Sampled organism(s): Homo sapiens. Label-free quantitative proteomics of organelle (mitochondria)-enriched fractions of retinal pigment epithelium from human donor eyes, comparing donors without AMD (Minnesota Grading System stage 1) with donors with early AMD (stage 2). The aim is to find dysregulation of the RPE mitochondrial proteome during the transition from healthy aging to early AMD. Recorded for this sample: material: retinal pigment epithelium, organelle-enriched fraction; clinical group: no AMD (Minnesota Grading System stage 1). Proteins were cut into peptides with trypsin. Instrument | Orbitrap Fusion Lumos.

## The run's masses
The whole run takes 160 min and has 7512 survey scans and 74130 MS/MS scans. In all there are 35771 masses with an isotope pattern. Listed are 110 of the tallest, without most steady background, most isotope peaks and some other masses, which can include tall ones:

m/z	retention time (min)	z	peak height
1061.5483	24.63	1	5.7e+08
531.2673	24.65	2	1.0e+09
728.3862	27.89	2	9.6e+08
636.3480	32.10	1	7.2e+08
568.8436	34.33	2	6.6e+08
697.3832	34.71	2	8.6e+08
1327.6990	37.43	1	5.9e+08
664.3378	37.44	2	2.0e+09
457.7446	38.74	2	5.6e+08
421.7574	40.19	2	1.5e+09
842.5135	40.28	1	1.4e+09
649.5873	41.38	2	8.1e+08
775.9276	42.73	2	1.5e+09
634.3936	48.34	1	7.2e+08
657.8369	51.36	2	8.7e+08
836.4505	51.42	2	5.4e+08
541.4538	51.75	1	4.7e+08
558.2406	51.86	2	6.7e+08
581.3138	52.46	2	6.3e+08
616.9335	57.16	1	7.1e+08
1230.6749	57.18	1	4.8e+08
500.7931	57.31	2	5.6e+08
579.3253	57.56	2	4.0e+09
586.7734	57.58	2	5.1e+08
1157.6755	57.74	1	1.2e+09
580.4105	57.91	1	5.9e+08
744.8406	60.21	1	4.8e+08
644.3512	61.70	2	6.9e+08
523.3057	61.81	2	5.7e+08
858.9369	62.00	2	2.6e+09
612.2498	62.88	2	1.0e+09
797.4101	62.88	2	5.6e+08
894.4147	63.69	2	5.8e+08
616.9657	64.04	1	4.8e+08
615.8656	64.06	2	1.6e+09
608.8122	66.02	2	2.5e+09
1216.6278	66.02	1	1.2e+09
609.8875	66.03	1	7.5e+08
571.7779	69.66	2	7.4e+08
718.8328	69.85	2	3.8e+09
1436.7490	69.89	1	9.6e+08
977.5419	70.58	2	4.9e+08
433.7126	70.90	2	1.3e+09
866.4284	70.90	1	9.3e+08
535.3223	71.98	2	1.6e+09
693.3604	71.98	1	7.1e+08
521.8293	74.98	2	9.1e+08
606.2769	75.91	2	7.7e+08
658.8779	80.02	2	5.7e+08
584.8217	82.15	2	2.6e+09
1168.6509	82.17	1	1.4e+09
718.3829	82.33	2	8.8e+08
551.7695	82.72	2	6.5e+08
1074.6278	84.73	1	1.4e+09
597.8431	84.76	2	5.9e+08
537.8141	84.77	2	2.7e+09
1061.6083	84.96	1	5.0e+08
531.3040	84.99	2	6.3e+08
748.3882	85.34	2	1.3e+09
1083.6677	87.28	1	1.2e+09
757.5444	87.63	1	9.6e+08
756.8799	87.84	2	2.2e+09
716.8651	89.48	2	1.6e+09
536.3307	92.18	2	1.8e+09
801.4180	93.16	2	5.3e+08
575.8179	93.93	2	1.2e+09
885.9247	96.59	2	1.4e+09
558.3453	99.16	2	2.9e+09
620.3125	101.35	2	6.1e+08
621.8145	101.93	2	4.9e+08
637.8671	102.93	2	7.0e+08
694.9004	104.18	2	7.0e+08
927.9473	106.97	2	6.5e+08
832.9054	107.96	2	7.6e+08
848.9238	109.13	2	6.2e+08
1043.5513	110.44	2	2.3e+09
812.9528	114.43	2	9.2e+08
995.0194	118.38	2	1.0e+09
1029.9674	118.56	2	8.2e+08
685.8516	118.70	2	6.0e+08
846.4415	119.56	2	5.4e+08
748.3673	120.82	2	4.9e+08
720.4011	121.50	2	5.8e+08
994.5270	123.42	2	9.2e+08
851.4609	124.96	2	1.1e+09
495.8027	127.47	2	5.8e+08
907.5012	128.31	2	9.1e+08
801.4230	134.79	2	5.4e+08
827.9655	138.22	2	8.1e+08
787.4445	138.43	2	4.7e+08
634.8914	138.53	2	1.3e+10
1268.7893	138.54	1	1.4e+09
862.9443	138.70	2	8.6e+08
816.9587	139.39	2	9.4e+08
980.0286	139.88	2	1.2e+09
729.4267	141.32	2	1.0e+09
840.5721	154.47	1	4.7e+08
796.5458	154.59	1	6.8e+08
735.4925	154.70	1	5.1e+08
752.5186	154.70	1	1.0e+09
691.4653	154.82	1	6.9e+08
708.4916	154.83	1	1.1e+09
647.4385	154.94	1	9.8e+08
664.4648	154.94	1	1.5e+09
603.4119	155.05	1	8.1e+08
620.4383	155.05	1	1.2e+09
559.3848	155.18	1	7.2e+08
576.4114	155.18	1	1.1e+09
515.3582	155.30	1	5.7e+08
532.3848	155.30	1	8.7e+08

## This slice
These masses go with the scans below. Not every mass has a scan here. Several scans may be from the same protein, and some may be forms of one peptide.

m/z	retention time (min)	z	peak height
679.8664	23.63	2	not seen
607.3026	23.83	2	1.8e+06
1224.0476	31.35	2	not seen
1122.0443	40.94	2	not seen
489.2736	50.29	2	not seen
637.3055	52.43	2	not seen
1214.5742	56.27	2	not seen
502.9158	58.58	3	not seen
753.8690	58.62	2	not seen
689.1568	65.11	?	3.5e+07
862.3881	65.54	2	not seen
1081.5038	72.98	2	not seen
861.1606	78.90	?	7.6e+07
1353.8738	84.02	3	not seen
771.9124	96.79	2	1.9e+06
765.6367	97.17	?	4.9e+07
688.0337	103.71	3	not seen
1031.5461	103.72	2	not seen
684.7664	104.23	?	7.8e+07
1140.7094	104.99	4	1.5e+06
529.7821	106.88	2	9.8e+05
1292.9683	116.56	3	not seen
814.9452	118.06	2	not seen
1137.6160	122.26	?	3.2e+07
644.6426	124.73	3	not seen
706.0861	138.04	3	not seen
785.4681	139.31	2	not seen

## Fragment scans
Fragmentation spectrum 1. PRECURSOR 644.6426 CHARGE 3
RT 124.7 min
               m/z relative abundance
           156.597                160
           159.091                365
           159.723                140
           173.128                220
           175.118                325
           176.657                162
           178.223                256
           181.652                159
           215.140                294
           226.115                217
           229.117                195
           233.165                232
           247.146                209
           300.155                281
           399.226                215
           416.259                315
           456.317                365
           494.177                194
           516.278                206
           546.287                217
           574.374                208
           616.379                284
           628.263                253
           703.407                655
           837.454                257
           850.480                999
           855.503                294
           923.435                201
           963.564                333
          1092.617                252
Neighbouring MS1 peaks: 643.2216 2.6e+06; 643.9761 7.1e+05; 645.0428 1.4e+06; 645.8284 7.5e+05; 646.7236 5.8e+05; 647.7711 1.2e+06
Fragment assignments: y1 175.118; y3 416.259; y5 616.379; y6 703.407; y7 850.480; y8 963.564; y9 1092.617
Match: YC[Carbamidomethyl]SSDQVEIFSSLLQR
Conf.: 90%

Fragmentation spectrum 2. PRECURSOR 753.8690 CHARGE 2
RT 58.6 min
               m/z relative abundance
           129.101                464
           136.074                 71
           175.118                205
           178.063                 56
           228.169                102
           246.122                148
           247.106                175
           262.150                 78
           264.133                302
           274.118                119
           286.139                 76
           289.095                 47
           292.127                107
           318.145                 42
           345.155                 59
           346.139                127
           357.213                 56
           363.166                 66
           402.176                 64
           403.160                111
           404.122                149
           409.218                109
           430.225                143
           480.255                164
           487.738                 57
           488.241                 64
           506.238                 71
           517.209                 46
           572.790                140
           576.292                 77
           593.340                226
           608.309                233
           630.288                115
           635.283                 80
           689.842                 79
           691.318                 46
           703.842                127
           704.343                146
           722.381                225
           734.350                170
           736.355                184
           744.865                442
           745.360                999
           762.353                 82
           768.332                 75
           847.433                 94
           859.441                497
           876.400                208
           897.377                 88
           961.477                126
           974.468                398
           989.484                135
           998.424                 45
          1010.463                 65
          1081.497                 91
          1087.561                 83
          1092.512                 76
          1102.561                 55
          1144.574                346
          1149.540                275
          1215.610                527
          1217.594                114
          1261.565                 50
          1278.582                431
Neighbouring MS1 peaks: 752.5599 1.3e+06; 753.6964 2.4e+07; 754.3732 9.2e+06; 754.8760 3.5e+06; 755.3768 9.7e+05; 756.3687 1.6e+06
Fragment assignments: y1 175.118; y2 262.150; y3 409.218; y4 480.255; y5 593.340; y6 722.381; y7 859.441; y7 2+ 430.225; y8 974.468; y8 2+ 487.738; y9 1087.561; y10 1144.574; y10 2+ 572.790; y11 1215.610; y11 2+ 608.309; y12 2+ 689.842; b2 292.127; b3 363.166; b2-H2O 274.118; b3-H2O 345.155; b3-NH3 346.139; b4-H2O 402.176; b4-NH3 403.160; b6-H2O 630.288; b7-NH3 768.332; b8-NH3 897.377; b9-NH3 1010.463; b10-NH3 1081.497; a2 264.133; precursor-H2O 2+ 744.865; precursor-NH3 2+ 745.360; internal GLD 286.139; imm. Y 136.074; y8 2+ M+1 488.241
Match: QYAGLDHELAFSR
Conf.: 99%
Further peaks fit a co-eluting peptide: VKEGMNIVEAMER [z=2] - b2 228.169; b3 357.213; y4 506.238; y5 635.283; y6 734.350; y7 847.433; y8 961.477; y9 1092.512; y10 1149.540; y11 1278.582

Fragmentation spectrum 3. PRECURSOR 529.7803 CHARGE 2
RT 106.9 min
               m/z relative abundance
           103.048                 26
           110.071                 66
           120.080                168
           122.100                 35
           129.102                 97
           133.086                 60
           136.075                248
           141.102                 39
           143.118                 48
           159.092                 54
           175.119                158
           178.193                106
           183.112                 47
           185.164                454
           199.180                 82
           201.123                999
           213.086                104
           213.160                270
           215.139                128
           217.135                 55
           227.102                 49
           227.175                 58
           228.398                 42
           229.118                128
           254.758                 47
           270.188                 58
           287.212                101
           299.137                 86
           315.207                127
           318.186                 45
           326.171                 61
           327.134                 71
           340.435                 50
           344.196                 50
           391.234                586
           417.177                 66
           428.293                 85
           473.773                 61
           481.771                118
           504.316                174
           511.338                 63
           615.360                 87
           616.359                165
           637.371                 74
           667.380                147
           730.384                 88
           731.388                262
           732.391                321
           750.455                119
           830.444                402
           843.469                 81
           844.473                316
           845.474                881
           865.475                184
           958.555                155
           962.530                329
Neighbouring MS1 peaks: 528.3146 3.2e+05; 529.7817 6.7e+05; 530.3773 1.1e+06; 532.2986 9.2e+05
Fragment assignments: y3 391.234; y4 504.316; y5 667.380; y6 830.444; b2 229.118; y1-H2O 129.102; a2 201.123; imm. F 120.080; imm. Y 136.075
Match: DIYYLPFK
Conf.: 95%

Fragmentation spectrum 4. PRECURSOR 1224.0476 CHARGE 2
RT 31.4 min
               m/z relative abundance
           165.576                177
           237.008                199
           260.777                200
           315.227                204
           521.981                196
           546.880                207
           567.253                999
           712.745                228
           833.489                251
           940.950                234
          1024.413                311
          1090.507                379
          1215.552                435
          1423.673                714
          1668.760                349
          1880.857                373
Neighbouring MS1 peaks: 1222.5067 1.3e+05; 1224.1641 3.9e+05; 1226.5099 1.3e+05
Fragment assignments: y12 1090.507; y15 1423.673; y17 1668.760; y19 1880.857; b5 567.253; b9 1024.413; precursor-NH3 2+ 1215.552
Match: HGKEDPDNMPHVGGNTWAGGTGGR
Conf.: 60%

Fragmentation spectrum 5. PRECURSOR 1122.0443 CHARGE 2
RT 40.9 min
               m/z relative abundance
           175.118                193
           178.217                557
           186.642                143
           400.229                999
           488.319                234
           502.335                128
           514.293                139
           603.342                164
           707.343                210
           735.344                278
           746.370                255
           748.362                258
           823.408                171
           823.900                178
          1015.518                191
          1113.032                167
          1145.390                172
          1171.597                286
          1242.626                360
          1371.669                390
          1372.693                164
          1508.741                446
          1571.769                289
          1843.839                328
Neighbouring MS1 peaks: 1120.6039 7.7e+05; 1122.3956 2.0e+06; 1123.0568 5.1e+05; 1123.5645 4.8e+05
Fragment assignments: y1 175.118; y3 400.229; y9 1015.518; y11 1171.597; y12 1242.626; y13 1371.669; y14 1508.741; y15 2+ 823.408; b6 735.344; b17 1843.839; y14-NH3 2+ 746.370; b14-H2O 2+ 748.362; a6 707.343; precursor-H2O 2+ 1113.032
Match: LSSFYHHEAGVTALSQDPQR
Conf.: 90%

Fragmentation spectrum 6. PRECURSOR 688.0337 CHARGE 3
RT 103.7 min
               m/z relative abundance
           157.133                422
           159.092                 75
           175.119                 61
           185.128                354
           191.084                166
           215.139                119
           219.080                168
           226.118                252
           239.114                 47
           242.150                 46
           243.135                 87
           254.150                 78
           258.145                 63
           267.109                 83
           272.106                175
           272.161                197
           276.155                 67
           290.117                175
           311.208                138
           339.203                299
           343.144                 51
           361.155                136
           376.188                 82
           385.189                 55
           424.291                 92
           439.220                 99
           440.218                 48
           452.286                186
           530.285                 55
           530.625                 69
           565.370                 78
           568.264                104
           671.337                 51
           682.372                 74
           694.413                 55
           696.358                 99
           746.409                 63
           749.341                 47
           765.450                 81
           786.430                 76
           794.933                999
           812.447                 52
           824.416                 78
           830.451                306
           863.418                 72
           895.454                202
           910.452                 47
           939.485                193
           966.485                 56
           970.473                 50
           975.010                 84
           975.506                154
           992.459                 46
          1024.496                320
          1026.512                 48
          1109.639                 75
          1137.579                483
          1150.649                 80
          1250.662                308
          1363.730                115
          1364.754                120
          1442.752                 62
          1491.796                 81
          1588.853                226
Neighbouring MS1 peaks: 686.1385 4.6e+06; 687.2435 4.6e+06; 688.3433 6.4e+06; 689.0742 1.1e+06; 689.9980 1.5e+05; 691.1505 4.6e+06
Fragment assignments: y2 276.155; y3 439.220; y4 568.264; y5 696.358; y6 824.416; y7 895.454; y8 1024.496; y9 1137.579; y10 1250.662; y11 1363.730; y11 2+ 682.372; y13 1491.796; y13 2+ 746.409; y14 1588.853; y14 2+ 794.933; y15 2+ 830.451; y17 2+ 939.485; y18 2+ 975.010; b2 185.128; b3 272.161; b9 812.447; y2-H2O 258.145; y14-NH3 2+ 786.430; y18-NH3 2+ 966.485; b3-H2O 254.150; b4-H2O 385.189; a2 157.133; internal SM-CO 191.084; internal LE-CO 215.139; internal SM 219.080; internal APG 226.118; internal GAL 242.150; internal LE 243.135; internal ASM-H2O 272.106; internal ASM 290.117; internal PGAL 339.203; internal ASMA 361.155; internal PGALL 452.286; internal PGALLL 565.370; y18 2+ M+1 975.506
Match: IASMAPGALLLEAQKEYEK
Conf.: 99%

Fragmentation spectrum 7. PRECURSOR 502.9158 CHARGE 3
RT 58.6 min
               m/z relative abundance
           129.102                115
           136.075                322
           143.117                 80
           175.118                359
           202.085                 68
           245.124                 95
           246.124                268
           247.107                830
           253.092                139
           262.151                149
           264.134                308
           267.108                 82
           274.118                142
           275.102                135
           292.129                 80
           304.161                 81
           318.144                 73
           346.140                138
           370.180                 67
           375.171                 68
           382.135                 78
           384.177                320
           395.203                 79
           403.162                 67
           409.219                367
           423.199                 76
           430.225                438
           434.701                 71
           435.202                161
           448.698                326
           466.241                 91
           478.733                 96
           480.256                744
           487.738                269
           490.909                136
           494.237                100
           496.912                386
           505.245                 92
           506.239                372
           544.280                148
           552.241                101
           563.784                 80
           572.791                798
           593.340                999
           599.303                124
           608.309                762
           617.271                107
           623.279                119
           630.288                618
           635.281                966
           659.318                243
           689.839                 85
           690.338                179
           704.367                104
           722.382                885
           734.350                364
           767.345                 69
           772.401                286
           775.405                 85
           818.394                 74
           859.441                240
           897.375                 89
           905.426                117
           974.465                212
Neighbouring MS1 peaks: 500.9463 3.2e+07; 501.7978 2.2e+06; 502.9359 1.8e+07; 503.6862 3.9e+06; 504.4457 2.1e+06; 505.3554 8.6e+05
The same neutral mass as scan 2, in a different charge state and at about the same time. The peaks in common include that scan's y6, y7, y7 2+, y8, y8 2+, y10 2+, y11 2+ and y12 2+.
Fragment assignments: y1 175.118; y2 262.151; y3 409.219; y4 480.256; y5 593.340; y6 722.382; y7 859.441; y7 2+ 430.225; y8 974.465; y8 2+ 487.738; y9 2+ 544.280; y10 2+ 572.791; y11 2+ 608.309; y12 2+ 689.839; b2 292.129; y2-NH3 245.124; y6-H2O 704.367; y8-H2O 2+ 478.733; y10-H2O 2+ 563.784; y11-H2O 2+ 599.303; b2-H2O 274.118; b2-NH3 275.102; b3-NH3 346.140; b4-NH3 403.162; b6-H2O 630.288; b7-H2O 767.345; b7-H2O 2+ 384.177; b8-NH3 897.375; b8-H2O 2+ 448.698; b9-H2O 2+ 505.245; a2 264.134; precursor-H2O 3+ 496.912; internal DH 253.092; internal HE 267.108; internal DHE 382.135; internal GLDH 423.199; imm. Y 136.075
Match: QYAGLDHELAFSR
Conf.: 99%

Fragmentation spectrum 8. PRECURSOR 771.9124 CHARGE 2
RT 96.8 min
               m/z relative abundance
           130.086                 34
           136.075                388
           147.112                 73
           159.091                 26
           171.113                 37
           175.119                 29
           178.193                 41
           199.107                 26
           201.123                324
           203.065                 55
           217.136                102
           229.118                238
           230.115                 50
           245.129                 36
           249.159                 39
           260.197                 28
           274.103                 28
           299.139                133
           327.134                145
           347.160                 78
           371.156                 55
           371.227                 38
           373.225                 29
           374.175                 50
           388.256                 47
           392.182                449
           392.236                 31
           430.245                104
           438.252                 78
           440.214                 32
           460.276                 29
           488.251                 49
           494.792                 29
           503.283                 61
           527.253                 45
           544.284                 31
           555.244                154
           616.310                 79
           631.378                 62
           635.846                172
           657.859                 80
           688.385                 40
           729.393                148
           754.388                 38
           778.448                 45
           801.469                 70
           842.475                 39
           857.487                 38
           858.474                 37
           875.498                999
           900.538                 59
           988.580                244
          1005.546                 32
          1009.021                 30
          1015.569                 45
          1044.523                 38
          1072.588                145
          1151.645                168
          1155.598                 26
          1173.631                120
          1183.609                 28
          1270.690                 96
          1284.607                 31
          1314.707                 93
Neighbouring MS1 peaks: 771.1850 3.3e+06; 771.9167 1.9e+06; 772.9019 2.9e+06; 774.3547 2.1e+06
Compared with scan 3, the neutral mass is about 484.26 Da heavier. Shared peaks include that scan's b2. Moved by the same mass: scan 3's y3 to 875.498 (y7 here), y4 to 988.580 (y8 here), y5 to 1151.645 (y9 here), y6 to 1314.707 (y10 here).
Fragment assignments: y1 147.112; y2 260.197; y3 388.256; y4 503.283; y5 631.378; y6 778.448; y7 875.498; y7 2+ 438.252; y8 988.580; y8 2+ 494.792; y9 1151.645; y10 1314.707; y10 2+ 657.859; b2 229.118; b3 392.182; b4 555.244; y1-NH3 130.086; y3-NH3 371.227; y7-H2O 857.487; y7-NH3 858.474; b3-H2O 374.175; a2 201.123; a4 527.253; internal PF 245.129; internal YY-CO 299.139; internal YY 327.134; internal PFK 373.225; internal IYY 440.214; internal PFKD 488.251; internal PFKDQ 616.310; internal PFKDQL 729.393; imm. Y 136.075
Match: DIYYLPFKDQLK
Conf.: 99%
Further peaks fit a co-eluting peptide: SDAPTGDVLLDEALK [z=2] - b2 203.065; b3 274.103; b4 371.156; y4 460.276; y6 688.385; y7 801.469; y8 900.538; y9 1015.569; y10 1072.588; y11 1173.631; y12 1270.690

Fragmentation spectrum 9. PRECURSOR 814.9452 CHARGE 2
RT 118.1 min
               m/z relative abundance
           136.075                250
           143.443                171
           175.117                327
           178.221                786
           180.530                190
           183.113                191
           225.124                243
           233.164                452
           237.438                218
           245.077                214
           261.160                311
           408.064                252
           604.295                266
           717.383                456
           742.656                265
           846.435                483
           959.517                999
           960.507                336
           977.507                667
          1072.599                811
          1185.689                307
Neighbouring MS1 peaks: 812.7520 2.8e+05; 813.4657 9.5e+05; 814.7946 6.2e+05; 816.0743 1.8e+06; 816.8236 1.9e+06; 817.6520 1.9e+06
Fragment assignments: y1 175.117; y5 604.295; y6 717.383; y7 846.435; y8 959.517; y9 1072.599; y10 1185.689; b2-H2O 183.113
Match: ISDQLLLEINDVTR
Conf.: 99%

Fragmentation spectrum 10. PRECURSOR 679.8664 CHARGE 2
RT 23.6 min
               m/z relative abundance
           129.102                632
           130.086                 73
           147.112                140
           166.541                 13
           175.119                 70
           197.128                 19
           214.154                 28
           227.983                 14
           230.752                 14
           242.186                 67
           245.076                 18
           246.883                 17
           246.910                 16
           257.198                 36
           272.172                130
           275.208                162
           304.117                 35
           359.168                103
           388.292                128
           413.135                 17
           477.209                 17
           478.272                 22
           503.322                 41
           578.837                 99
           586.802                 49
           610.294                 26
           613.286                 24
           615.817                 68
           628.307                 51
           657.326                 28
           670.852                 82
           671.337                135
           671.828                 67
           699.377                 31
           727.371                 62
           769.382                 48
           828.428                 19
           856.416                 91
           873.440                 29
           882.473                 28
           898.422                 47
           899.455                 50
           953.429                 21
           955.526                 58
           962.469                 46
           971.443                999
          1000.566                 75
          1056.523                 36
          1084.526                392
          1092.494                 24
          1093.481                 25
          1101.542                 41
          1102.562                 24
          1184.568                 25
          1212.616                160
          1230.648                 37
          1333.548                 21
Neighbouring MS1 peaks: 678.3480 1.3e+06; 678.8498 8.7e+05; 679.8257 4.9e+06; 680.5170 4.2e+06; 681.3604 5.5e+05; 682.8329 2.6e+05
Fragment assignments: y1 147.112; y2 275.208; y3 388.292; y4 503.322; y9 1000.566; y10 2+ 578.837; b3 359.168; b6 628.307; b7 727.371; b8 856.416; b9 971.443; b10 1084.526; b11 1212.616; y1-H2O 129.102; y1-NH3 130.086; y2-H2O 257.198; b6-H2O 610.294; b9-H2O 953.429; a7 699.377; internal LK 242.186; internal ED 245.076; internal PATVED 613.286
Match: SDRPATVEDLKK
Conf.: 99%

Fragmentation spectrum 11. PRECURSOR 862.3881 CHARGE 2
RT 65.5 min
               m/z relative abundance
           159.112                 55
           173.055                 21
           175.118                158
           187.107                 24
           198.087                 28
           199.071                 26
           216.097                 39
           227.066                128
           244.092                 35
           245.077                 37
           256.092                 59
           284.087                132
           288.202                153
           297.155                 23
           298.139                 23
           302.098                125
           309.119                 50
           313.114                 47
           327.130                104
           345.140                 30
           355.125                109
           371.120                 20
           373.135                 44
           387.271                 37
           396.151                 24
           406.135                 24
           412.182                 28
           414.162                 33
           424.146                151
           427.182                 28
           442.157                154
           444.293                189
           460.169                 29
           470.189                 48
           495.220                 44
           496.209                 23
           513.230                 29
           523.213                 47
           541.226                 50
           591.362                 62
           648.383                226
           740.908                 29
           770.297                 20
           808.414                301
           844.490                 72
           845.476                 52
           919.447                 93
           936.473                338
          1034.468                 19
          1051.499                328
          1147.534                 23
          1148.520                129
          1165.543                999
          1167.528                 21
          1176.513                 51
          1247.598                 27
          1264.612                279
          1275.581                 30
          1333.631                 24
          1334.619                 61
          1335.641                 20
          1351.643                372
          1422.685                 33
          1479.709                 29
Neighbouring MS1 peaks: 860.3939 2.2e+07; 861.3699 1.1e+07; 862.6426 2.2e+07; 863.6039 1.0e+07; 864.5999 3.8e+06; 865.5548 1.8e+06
Fragment assignments: y1 175.118; y2 288.202; y3 387.271; y4 444.293; y5 591.362; y6 648.383; y7 808.414; y8 936.473; y9 1051.499; y10 1165.543; y11 1264.612; y12 1351.643; y13 1422.685; y14 1479.709; b2 245.077; b3 302.098; b4 373.135; b5 460.169; y8-NH3 919.447; y9-NH3 1034.468; y10-H2O 1147.534; y10-NH3 1148.520; y12-H2O 1333.631; y12-NH3 1334.619; b2-H2O 227.066; b3-H2O 284.087; b4-H2O 355.125; b5-H2O 442.157; b6-H2O 541.226; b8-H2O 770.297; a4 345.140; internal SV-CO 159.112; internal DG 173.055; internal SV 187.107; internal GAS-H2O 198.087; internal GAS 216.097; internal DQ 244.092
Match: EDGASVNDQC[Carbamidomethyl]GFGVLR
Conf.: 99%

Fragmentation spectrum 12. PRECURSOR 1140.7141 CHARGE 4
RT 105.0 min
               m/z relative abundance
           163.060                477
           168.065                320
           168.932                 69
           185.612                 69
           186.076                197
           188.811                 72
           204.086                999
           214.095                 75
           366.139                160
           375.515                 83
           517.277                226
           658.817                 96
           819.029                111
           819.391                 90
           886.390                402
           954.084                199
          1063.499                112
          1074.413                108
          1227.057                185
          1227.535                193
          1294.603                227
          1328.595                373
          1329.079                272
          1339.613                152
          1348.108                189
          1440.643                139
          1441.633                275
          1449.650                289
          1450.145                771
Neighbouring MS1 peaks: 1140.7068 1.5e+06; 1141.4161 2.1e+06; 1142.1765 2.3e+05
Fragment assignments: none
Match: unassigned

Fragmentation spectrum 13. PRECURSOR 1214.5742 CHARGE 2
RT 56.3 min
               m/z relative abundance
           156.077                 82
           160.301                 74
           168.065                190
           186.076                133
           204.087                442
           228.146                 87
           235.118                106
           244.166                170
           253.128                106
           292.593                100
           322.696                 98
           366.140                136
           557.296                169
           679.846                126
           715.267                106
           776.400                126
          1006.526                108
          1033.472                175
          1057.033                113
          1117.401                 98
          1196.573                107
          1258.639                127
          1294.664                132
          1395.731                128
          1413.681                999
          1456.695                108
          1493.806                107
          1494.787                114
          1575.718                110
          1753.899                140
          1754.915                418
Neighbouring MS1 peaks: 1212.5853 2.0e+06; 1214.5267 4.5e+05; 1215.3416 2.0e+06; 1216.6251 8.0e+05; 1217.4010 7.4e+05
Fragment assignments: y1 156.077; y2 253.128; y7 776.400; y9 1033.472; y11 1258.639; y20 2+ 1057.033; y13-NH3 1456.695
Match: EADPLAASEASQPKPC[Carbamidomethyl]PPEVTPH
Conf.: 90%

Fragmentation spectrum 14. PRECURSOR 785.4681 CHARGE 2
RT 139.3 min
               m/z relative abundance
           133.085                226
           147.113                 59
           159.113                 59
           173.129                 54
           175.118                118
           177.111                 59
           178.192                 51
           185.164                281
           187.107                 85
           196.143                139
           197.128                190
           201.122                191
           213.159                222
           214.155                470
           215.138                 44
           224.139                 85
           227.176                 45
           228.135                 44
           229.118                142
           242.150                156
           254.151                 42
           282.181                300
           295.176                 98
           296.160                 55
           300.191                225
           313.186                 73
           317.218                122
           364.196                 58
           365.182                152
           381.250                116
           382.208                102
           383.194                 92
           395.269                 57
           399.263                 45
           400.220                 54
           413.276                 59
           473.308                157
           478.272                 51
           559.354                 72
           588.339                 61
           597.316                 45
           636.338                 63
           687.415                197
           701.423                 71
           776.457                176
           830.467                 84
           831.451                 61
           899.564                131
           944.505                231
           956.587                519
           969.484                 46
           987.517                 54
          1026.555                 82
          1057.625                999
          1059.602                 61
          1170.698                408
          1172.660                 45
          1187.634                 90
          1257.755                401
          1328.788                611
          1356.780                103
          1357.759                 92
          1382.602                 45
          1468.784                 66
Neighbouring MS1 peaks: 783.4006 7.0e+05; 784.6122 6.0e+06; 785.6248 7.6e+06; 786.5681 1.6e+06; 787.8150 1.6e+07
Fragment assignments: y1 175.118; y5 559.354; y6 687.415; y8 899.564; y9 956.587; y10 1057.625; y12 1257.755; y13 1328.788; b2 242.150; b3 313.186; b4 400.220; b2-H2O 224.139; b3-H2O 295.176; b3-NH3 296.160; b4-H2O 382.208; b4-NH3 383.194; b6-NH3 597.316; a2 214.155; precursor-H2O 2+ 776.457; internal SL-CO 173.129; internal LV-CO 185.164; internal LT-H2O 197.128; internal SL 201.122; internal LV 213.159; internal LT 215.138; internal LL 227.176; internal VQ 228.135
Match: QIASLTGLVQSALLR
Conf.: 99%

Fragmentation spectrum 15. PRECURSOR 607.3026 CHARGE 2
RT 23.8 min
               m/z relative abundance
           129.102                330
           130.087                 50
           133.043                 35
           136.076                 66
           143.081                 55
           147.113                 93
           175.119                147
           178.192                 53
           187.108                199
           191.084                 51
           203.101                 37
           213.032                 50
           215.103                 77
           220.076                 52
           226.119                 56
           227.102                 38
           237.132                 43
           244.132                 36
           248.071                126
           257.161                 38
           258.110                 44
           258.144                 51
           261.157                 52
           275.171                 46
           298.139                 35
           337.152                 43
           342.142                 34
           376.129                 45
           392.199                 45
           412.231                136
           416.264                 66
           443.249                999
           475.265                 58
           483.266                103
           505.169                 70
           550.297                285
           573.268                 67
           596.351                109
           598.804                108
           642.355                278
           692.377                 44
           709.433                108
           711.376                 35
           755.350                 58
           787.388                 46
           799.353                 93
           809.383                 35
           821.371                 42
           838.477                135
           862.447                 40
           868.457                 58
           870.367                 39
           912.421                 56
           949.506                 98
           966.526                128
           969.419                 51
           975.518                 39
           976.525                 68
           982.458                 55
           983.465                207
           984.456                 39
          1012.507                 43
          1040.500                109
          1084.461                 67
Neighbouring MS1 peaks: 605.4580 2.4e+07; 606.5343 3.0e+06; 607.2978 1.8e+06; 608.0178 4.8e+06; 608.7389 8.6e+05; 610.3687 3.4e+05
Fragment assignments: y1 147.113; y2 275.171; y3 412.231; y4 483.266; y5 596.351; y6 709.433; y7 838.477; y8 966.526; b2 248.071; b3 376.129; b4 505.169; y1-H2O 129.102; y1-NH3 130.087; y2-H2O 257.161; y2-NH3 258.144; y8-NH3 949.506; y8-NH3 2+ 475.265; a2 220.076; imm. C(cam) 133.043
Match: SC[Carbamidomethyl]QEILAHQK
Conf.: 99%
Further peaks fit a co-eluting peptide: DVDSRPEIQR [z=2] - y1 175.119; b2 215.103; y3 416.264; y5 642.355; b7 799.353; b9 1040.500

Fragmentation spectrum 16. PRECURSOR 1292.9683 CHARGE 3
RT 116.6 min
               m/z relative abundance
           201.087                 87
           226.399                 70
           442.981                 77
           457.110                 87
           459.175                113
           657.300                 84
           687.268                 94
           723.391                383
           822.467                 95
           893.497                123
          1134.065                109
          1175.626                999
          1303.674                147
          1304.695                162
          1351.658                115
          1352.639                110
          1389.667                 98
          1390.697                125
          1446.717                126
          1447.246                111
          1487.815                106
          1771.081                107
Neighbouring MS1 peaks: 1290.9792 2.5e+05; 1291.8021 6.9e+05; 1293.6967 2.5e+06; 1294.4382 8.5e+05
Fragment assignments: y7 723.391; y8 822.467; y9 893.497; y12 1175.626; y13 1303.674; y15 1487.815; b2 201.087; b4 459.175; b23 2+ 1351.658
Match: AEEELDAEVLEVFHPTHEWQALQPGQAVPAGSHVR
Conf.: 60%

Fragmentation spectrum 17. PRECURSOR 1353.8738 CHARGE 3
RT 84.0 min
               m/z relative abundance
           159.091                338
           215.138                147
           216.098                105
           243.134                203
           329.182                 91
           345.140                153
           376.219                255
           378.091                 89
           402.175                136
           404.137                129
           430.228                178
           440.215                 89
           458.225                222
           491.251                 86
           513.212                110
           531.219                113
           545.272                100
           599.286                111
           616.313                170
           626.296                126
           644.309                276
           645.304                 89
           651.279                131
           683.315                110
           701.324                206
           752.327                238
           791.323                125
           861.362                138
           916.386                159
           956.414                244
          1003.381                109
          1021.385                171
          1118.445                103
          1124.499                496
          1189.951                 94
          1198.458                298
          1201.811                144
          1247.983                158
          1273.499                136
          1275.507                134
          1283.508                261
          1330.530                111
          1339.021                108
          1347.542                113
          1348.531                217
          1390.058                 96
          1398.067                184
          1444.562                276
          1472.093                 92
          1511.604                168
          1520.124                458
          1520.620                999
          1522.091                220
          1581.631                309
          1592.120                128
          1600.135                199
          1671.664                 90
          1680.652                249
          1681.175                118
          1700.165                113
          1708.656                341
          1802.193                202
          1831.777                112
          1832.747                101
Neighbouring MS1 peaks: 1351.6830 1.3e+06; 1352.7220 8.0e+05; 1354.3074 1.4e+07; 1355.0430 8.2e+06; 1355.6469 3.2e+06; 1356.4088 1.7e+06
Fragment assignments: y3 376.219; y4 491.251; y5 651.279; y6 752.327; y8 956.414; y10 1124.499; y12 1444.562; y13 1581.631; y13 2+ 791.323; y15 1831.777; y15 2+ 916.386; y19 2+ 1198.458; y20 2+ 1247.983; y21 2+ 1283.508; y22 2+ 1347.542; y23 2+ 1398.067; y25 2+ 1520.124; y26 2+ 1600.135; y28 2+ 1708.656; b2 243.134; b5 458.225; b6 644.309; b7 701.324; b8 861.362; b9 1021.385; b10 1118.445; y19-NH3 2+ 1189.951; y22-NH3 2+ 1339.021; y25-NH3 2+ 1511.604; y27-NH3 2+ 1671.664; y28-NH3 2+ 1700.165; b5-H2O 440.215; b6-H2O 626.296; b7-H2O 683.315; b9-H2O 1003.381; b12-H2O 1348.531; a2 215.138; a5 430.228; a6 616.313; internal SGA 216.098; internal DTQ 345.140; internal GC[Carbamidomethyl]C[Carbamidomethyl] 378.091; internal SGAW 402.175; internal WGC[Carbamidomethyl] 404.137; internal PFTQA 545.272; imm. W 159.091; y25 2+ M+1 1520.620
Match: LQ[Deamidated]SGAWGC[Carbamidomethyl]C[Carbamidomethyl]PFTQAVC[Carbamidomethyl]C[Carbamidomethyl]EDHIHC[Carbamidomethyl]C[Carbamidomethyl]PAGFTC[Carbamidomethyl]DTQK
Conf.: 95%

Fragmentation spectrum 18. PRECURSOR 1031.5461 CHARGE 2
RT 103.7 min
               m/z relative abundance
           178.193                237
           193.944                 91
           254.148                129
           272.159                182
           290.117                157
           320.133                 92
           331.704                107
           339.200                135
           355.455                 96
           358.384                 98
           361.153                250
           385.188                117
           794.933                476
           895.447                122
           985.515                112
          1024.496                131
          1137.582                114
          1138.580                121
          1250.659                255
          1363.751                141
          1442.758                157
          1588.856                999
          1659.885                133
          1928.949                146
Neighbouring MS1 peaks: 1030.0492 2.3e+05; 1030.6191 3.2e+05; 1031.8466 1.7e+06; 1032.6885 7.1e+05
Same neutral mass as scan 6, at another charge and at about the same time. The peaks in common include that scan's b3, y7, y8, y9, y10, y11, y14 and y14 2+.
Fragment assignments: y7 895.447; y8 1024.496; y9 1137.582; y10 1250.659; y11 1363.751; y14 1588.856; y14 2+ 794.933; y15 1659.885; b3 272.159; b3-H2O 254.148; b4-H2O 385.188; internal ASM 290.117; internal PGAL 339.200; internal ASMA 361.153; y9 M+1 1138.580
Match: IASMAPGALLLEAQKEYEK
Conf.: 90%

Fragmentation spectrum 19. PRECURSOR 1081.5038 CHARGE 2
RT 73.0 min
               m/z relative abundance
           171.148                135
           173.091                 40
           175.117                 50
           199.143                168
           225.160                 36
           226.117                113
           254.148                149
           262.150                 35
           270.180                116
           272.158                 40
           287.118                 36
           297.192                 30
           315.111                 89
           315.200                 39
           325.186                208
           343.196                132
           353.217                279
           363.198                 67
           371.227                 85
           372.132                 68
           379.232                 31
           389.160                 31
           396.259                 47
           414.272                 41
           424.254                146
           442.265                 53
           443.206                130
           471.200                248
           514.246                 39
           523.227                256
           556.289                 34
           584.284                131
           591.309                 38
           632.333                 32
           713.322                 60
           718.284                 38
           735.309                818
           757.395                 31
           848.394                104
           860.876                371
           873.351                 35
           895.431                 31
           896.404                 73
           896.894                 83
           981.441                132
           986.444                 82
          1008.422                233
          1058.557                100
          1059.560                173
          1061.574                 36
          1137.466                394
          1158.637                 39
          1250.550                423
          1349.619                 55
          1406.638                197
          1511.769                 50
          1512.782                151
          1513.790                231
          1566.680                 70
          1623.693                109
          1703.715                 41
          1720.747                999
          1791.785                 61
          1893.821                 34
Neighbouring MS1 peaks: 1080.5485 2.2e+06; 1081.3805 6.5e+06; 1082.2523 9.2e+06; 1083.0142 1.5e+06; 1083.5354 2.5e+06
Fragment assignments: y1 175.117; y2 262.150; y3 363.198; y4 523.227; y6 735.309; y7 848.394; y8 1008.422; y9 1137.466; y10 1250.550; y11 1349.619; y12 1406.638; y13 1566.680; y14 1623.693; y15 1720.747; y15 2+ 860.876; y16 1791.785; y16 2+ 896.404; b2 199.143; b3 270.180; b4 371.227; b5 442.265; y6-NH3 718.284; y15-NH3 1703.715; b4-H2O 353.217; b5-H2O 424.254; a2 171.148; a5 414.272; internal AT 173.091; internal APG 226.117; internal VAT-H2O 254.148; internal VAT 272.158; internal PGC[Carbamidomethyl] 315.111; internal VATA 343.196; internal PGC[Carbamidomethyl]G 372.132; internal PGC[Carbamidomethyl]GV 471.200; internal PGC[Carbamidomethyl]GVI 584.284
Match: VVATAPGC[Carbamidomethyl]GVIEC[Carbamidomethyl]IPDC[Carbamidomethyl]TSR
Conf.: 99%

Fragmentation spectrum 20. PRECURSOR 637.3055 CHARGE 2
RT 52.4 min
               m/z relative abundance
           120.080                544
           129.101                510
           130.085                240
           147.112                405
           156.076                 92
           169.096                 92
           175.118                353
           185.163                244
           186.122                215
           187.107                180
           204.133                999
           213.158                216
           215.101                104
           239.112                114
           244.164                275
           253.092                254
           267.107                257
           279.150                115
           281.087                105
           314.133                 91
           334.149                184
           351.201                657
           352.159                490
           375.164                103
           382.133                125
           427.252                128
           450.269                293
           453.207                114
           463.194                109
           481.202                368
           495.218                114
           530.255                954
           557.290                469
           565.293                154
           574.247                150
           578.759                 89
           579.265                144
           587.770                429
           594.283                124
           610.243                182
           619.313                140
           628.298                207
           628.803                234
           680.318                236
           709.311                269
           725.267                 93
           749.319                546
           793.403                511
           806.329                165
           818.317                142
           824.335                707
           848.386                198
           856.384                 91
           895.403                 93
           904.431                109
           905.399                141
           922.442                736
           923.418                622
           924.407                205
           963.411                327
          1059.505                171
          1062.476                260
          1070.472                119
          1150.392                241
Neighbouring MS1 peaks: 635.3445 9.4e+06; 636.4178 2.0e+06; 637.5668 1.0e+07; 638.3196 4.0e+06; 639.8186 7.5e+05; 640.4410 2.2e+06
Fragment assignments: y1 147.112; y2 204.133; y3 351.201; y4 450.269; y5 565.293; y6 680.318; y7 793.403; y8 922.442; y9 1059.505; y9 2+ 530.255; y10 2+ 587.770; b2 215.101; b3 352.159; b4 481.202; b5 594.283; b6 709.311; b7 824.335; b9 1070.472; y1-H2O 129.101; y1-NH3 130.085; y2-H2O 186.122; y8-H2O 904.431; y10-H2O 2+ 578.759; b3-H2O 334.149; b4-H2O 463.194; b7-H2O 806.329; b8-H2O 905.399; a2 187.107; a4 453.207; precursor-H2O 2+ 628.298; internal HE-CO 239.112; internal DH 253.092; internal HE 267.107; internal DHE 382.133; internal DHEL 495.218; imm. F 120.080; precursor-H2O 2+ M+1 628.803
Match: VDHELDDVFGK
Conf.: 99%

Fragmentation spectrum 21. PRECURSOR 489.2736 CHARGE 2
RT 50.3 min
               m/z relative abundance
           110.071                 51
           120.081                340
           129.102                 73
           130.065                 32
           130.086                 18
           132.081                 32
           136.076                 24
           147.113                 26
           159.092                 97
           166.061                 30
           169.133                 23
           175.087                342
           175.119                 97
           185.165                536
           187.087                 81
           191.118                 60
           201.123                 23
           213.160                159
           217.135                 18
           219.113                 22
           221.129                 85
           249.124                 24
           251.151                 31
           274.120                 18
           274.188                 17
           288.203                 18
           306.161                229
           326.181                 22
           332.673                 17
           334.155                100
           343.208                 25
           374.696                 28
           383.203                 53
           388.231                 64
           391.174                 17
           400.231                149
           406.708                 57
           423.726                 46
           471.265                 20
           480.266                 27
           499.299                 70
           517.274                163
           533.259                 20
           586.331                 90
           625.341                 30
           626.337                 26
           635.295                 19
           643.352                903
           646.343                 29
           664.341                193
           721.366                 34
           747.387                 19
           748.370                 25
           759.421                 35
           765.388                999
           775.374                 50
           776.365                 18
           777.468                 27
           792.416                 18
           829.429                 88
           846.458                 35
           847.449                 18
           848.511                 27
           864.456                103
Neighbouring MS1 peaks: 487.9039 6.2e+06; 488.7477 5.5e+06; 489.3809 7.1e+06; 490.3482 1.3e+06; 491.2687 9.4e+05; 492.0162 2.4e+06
Fragment assignments: y1 175.119; y2 274.188; y3 388.231; y4 517.274; y5 664.341; y5 2+ 332.673; y6 765.388; y6 2+ 383.203; y7 864.456; b2 213.160; y7-H2O 2+ 423.726; a2 185.165; precursor-H2O 2+ 480.266; internal VT 201.123; internal TF-CO 221.129; internal TF 249.124; imm. F 120.081
Match: LVTFENVR
Conf.: 99%
Further peaks fit a co-eluting peptide: FWGSVGPAR [z=2] - b2 334.155; y3 343.208; b3 391.174; y4 400.231; y5 499.299; y6 586.331; y7 643.352; y8 829.429

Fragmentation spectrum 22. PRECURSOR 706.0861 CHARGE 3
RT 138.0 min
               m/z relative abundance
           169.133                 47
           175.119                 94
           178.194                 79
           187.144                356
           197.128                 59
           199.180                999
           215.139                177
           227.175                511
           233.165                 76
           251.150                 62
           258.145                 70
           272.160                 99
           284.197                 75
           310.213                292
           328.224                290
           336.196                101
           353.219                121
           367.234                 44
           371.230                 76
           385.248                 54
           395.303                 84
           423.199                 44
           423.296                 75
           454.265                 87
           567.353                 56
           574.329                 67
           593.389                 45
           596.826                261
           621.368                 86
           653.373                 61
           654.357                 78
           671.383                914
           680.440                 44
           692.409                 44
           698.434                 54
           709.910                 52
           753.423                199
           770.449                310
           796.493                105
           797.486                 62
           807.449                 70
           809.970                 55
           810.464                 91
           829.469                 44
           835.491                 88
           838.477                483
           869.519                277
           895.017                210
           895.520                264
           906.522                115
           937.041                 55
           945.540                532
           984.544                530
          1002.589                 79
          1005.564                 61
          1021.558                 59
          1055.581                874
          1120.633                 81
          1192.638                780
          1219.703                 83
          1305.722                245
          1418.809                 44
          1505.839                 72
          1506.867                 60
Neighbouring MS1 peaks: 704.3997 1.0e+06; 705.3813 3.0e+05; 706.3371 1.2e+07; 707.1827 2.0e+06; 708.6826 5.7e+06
Fragment assignments: y1 175.119; y5 574.329; y6 671.383; y6 2+ 336.196; y7 770.449; y8 869.519; y9 984.544; y10 1055.581; y11 1192.638; y11 2+ 596.826; y12 1305.722; y12 2+ 653.373; y13 1418.809; y13 2+ 709.910; y14 1505.839; y14 2+ 753.423; y15 2+ 809.970; y16 2+ 838.477; y17 2+ 895.017; y18 2+ 945.540; b2 227.175; b3 328.224; y6-NH3 654.357; y16-H2O 2+ 829.469; b3-H2O 310.213; b4-H2O 423.296; b7-H2O 680.440; b18-NH3 2+ 906.522; a2 199.180; internal VP-CO 169.133; internal LT-CO 187.144; internal VP 197.128; internal LT 215.139; internal LH 251.150; internal GLS 258.145; internal TLG 272.160; internal LGL 284.197; internal LGLS 371.230; internal HADV 423.199; y17 2+ M+1 895.520
Match: LLTLGLSLLHADVVPNATIR
Conf.: 99%

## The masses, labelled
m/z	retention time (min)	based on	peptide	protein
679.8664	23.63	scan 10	SDRPATVEDLKK	CYP4V2
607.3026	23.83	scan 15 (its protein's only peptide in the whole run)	SC[Carbamidomethyl]QEILAHQK	PIGH (rests on one peptide)
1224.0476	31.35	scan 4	HGKEDPDNMPHVGGNTWAGGTGGR (uncertain)	VWA8, if the peptide is right
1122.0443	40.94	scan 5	LSSFYHHEAGVTALSQDPQR	ANKLE2
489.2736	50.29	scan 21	LVTFENVR	SEC31A
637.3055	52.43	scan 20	VDHELDDVFGK	CYP4V2
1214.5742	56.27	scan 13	EADPLAASEASQPKPC[Carbamidomethyl]PPEVTPH	PI4KA (or a close relative)
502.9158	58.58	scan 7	QYAGLDHELAFSR	SIGMAR1
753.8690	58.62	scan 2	QYAGLDHELAFSR	SIGMAR1
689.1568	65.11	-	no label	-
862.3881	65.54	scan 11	EDGASVNDQC[Carbamidomethyl]GFGVLR	TSPAN10
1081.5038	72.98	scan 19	VVATAPGC[Carbamidomethyl]GVIEC[Carbamidomethyl]IPDC[Carbamidomethyl]TSR	PI4KA (or a close relative)
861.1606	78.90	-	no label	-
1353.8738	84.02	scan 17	LQ[Deamidated]SGAWGC[Carbamidomethyl]C[Carbamidomethyl]PFTQAVC[Carbamidomethyl]C[Carbamidomethyl]EDHIHC[Carbamidomethyl]C[Carbamidomethyl]PAGFTC[Carbamidomethyl]DTQK	GRN
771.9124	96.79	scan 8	DIYYLPFKDQLK	VWA8
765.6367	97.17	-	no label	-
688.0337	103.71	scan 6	IASMAPGALLLEAQKEYEK	VPS16
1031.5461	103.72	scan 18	IASMAPGALLLEAQKEYEK	VPS16
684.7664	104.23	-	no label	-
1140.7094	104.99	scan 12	no label	-
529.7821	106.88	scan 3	DIYYLPFK	VWA8
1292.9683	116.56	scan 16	AEEELDAEVLEVFHPTHEWQALQPGQAVPAGSHVR (uncertain)	SIL1, if the peptide is right
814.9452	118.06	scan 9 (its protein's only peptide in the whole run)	ISDQLLLEINDVTR	STOML1 (rests on one peptide)
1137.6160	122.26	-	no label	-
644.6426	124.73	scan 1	YC[Carbamidomethyl]SSDQVEIFSSLLQR	PI4KA (or a close relative)
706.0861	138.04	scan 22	LLTLGLSLLHADVVPNATIR	PI4KA (or a close relative)
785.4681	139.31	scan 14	QIASLTGLVQSALLR	SRCIN1

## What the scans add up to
- Scans 1, 13, 19 and 22: 4 peptides of Phosphatidylinositol 4-kinase alpha (PI4KA, P42356). These scans cover residues 1273-1295, 1311-1326, 1352-1371 and 1886-1905 of its 2102 residues. Each could also come from a close relative.
- Scans 3 and 8: 2 peptides of von Willebrand factor A domain-containing protein 8 (VWA8, A3KMH1). These scans cover residues 265-276 of its 1905 residues. Scan 4 may belong here too.
- Scans 10 and 20: 2 peptides of Cytochrome P450 4V2 (CYP4V2, Q6ZWL3). These scans cover residues 355-377 of its 525 residues.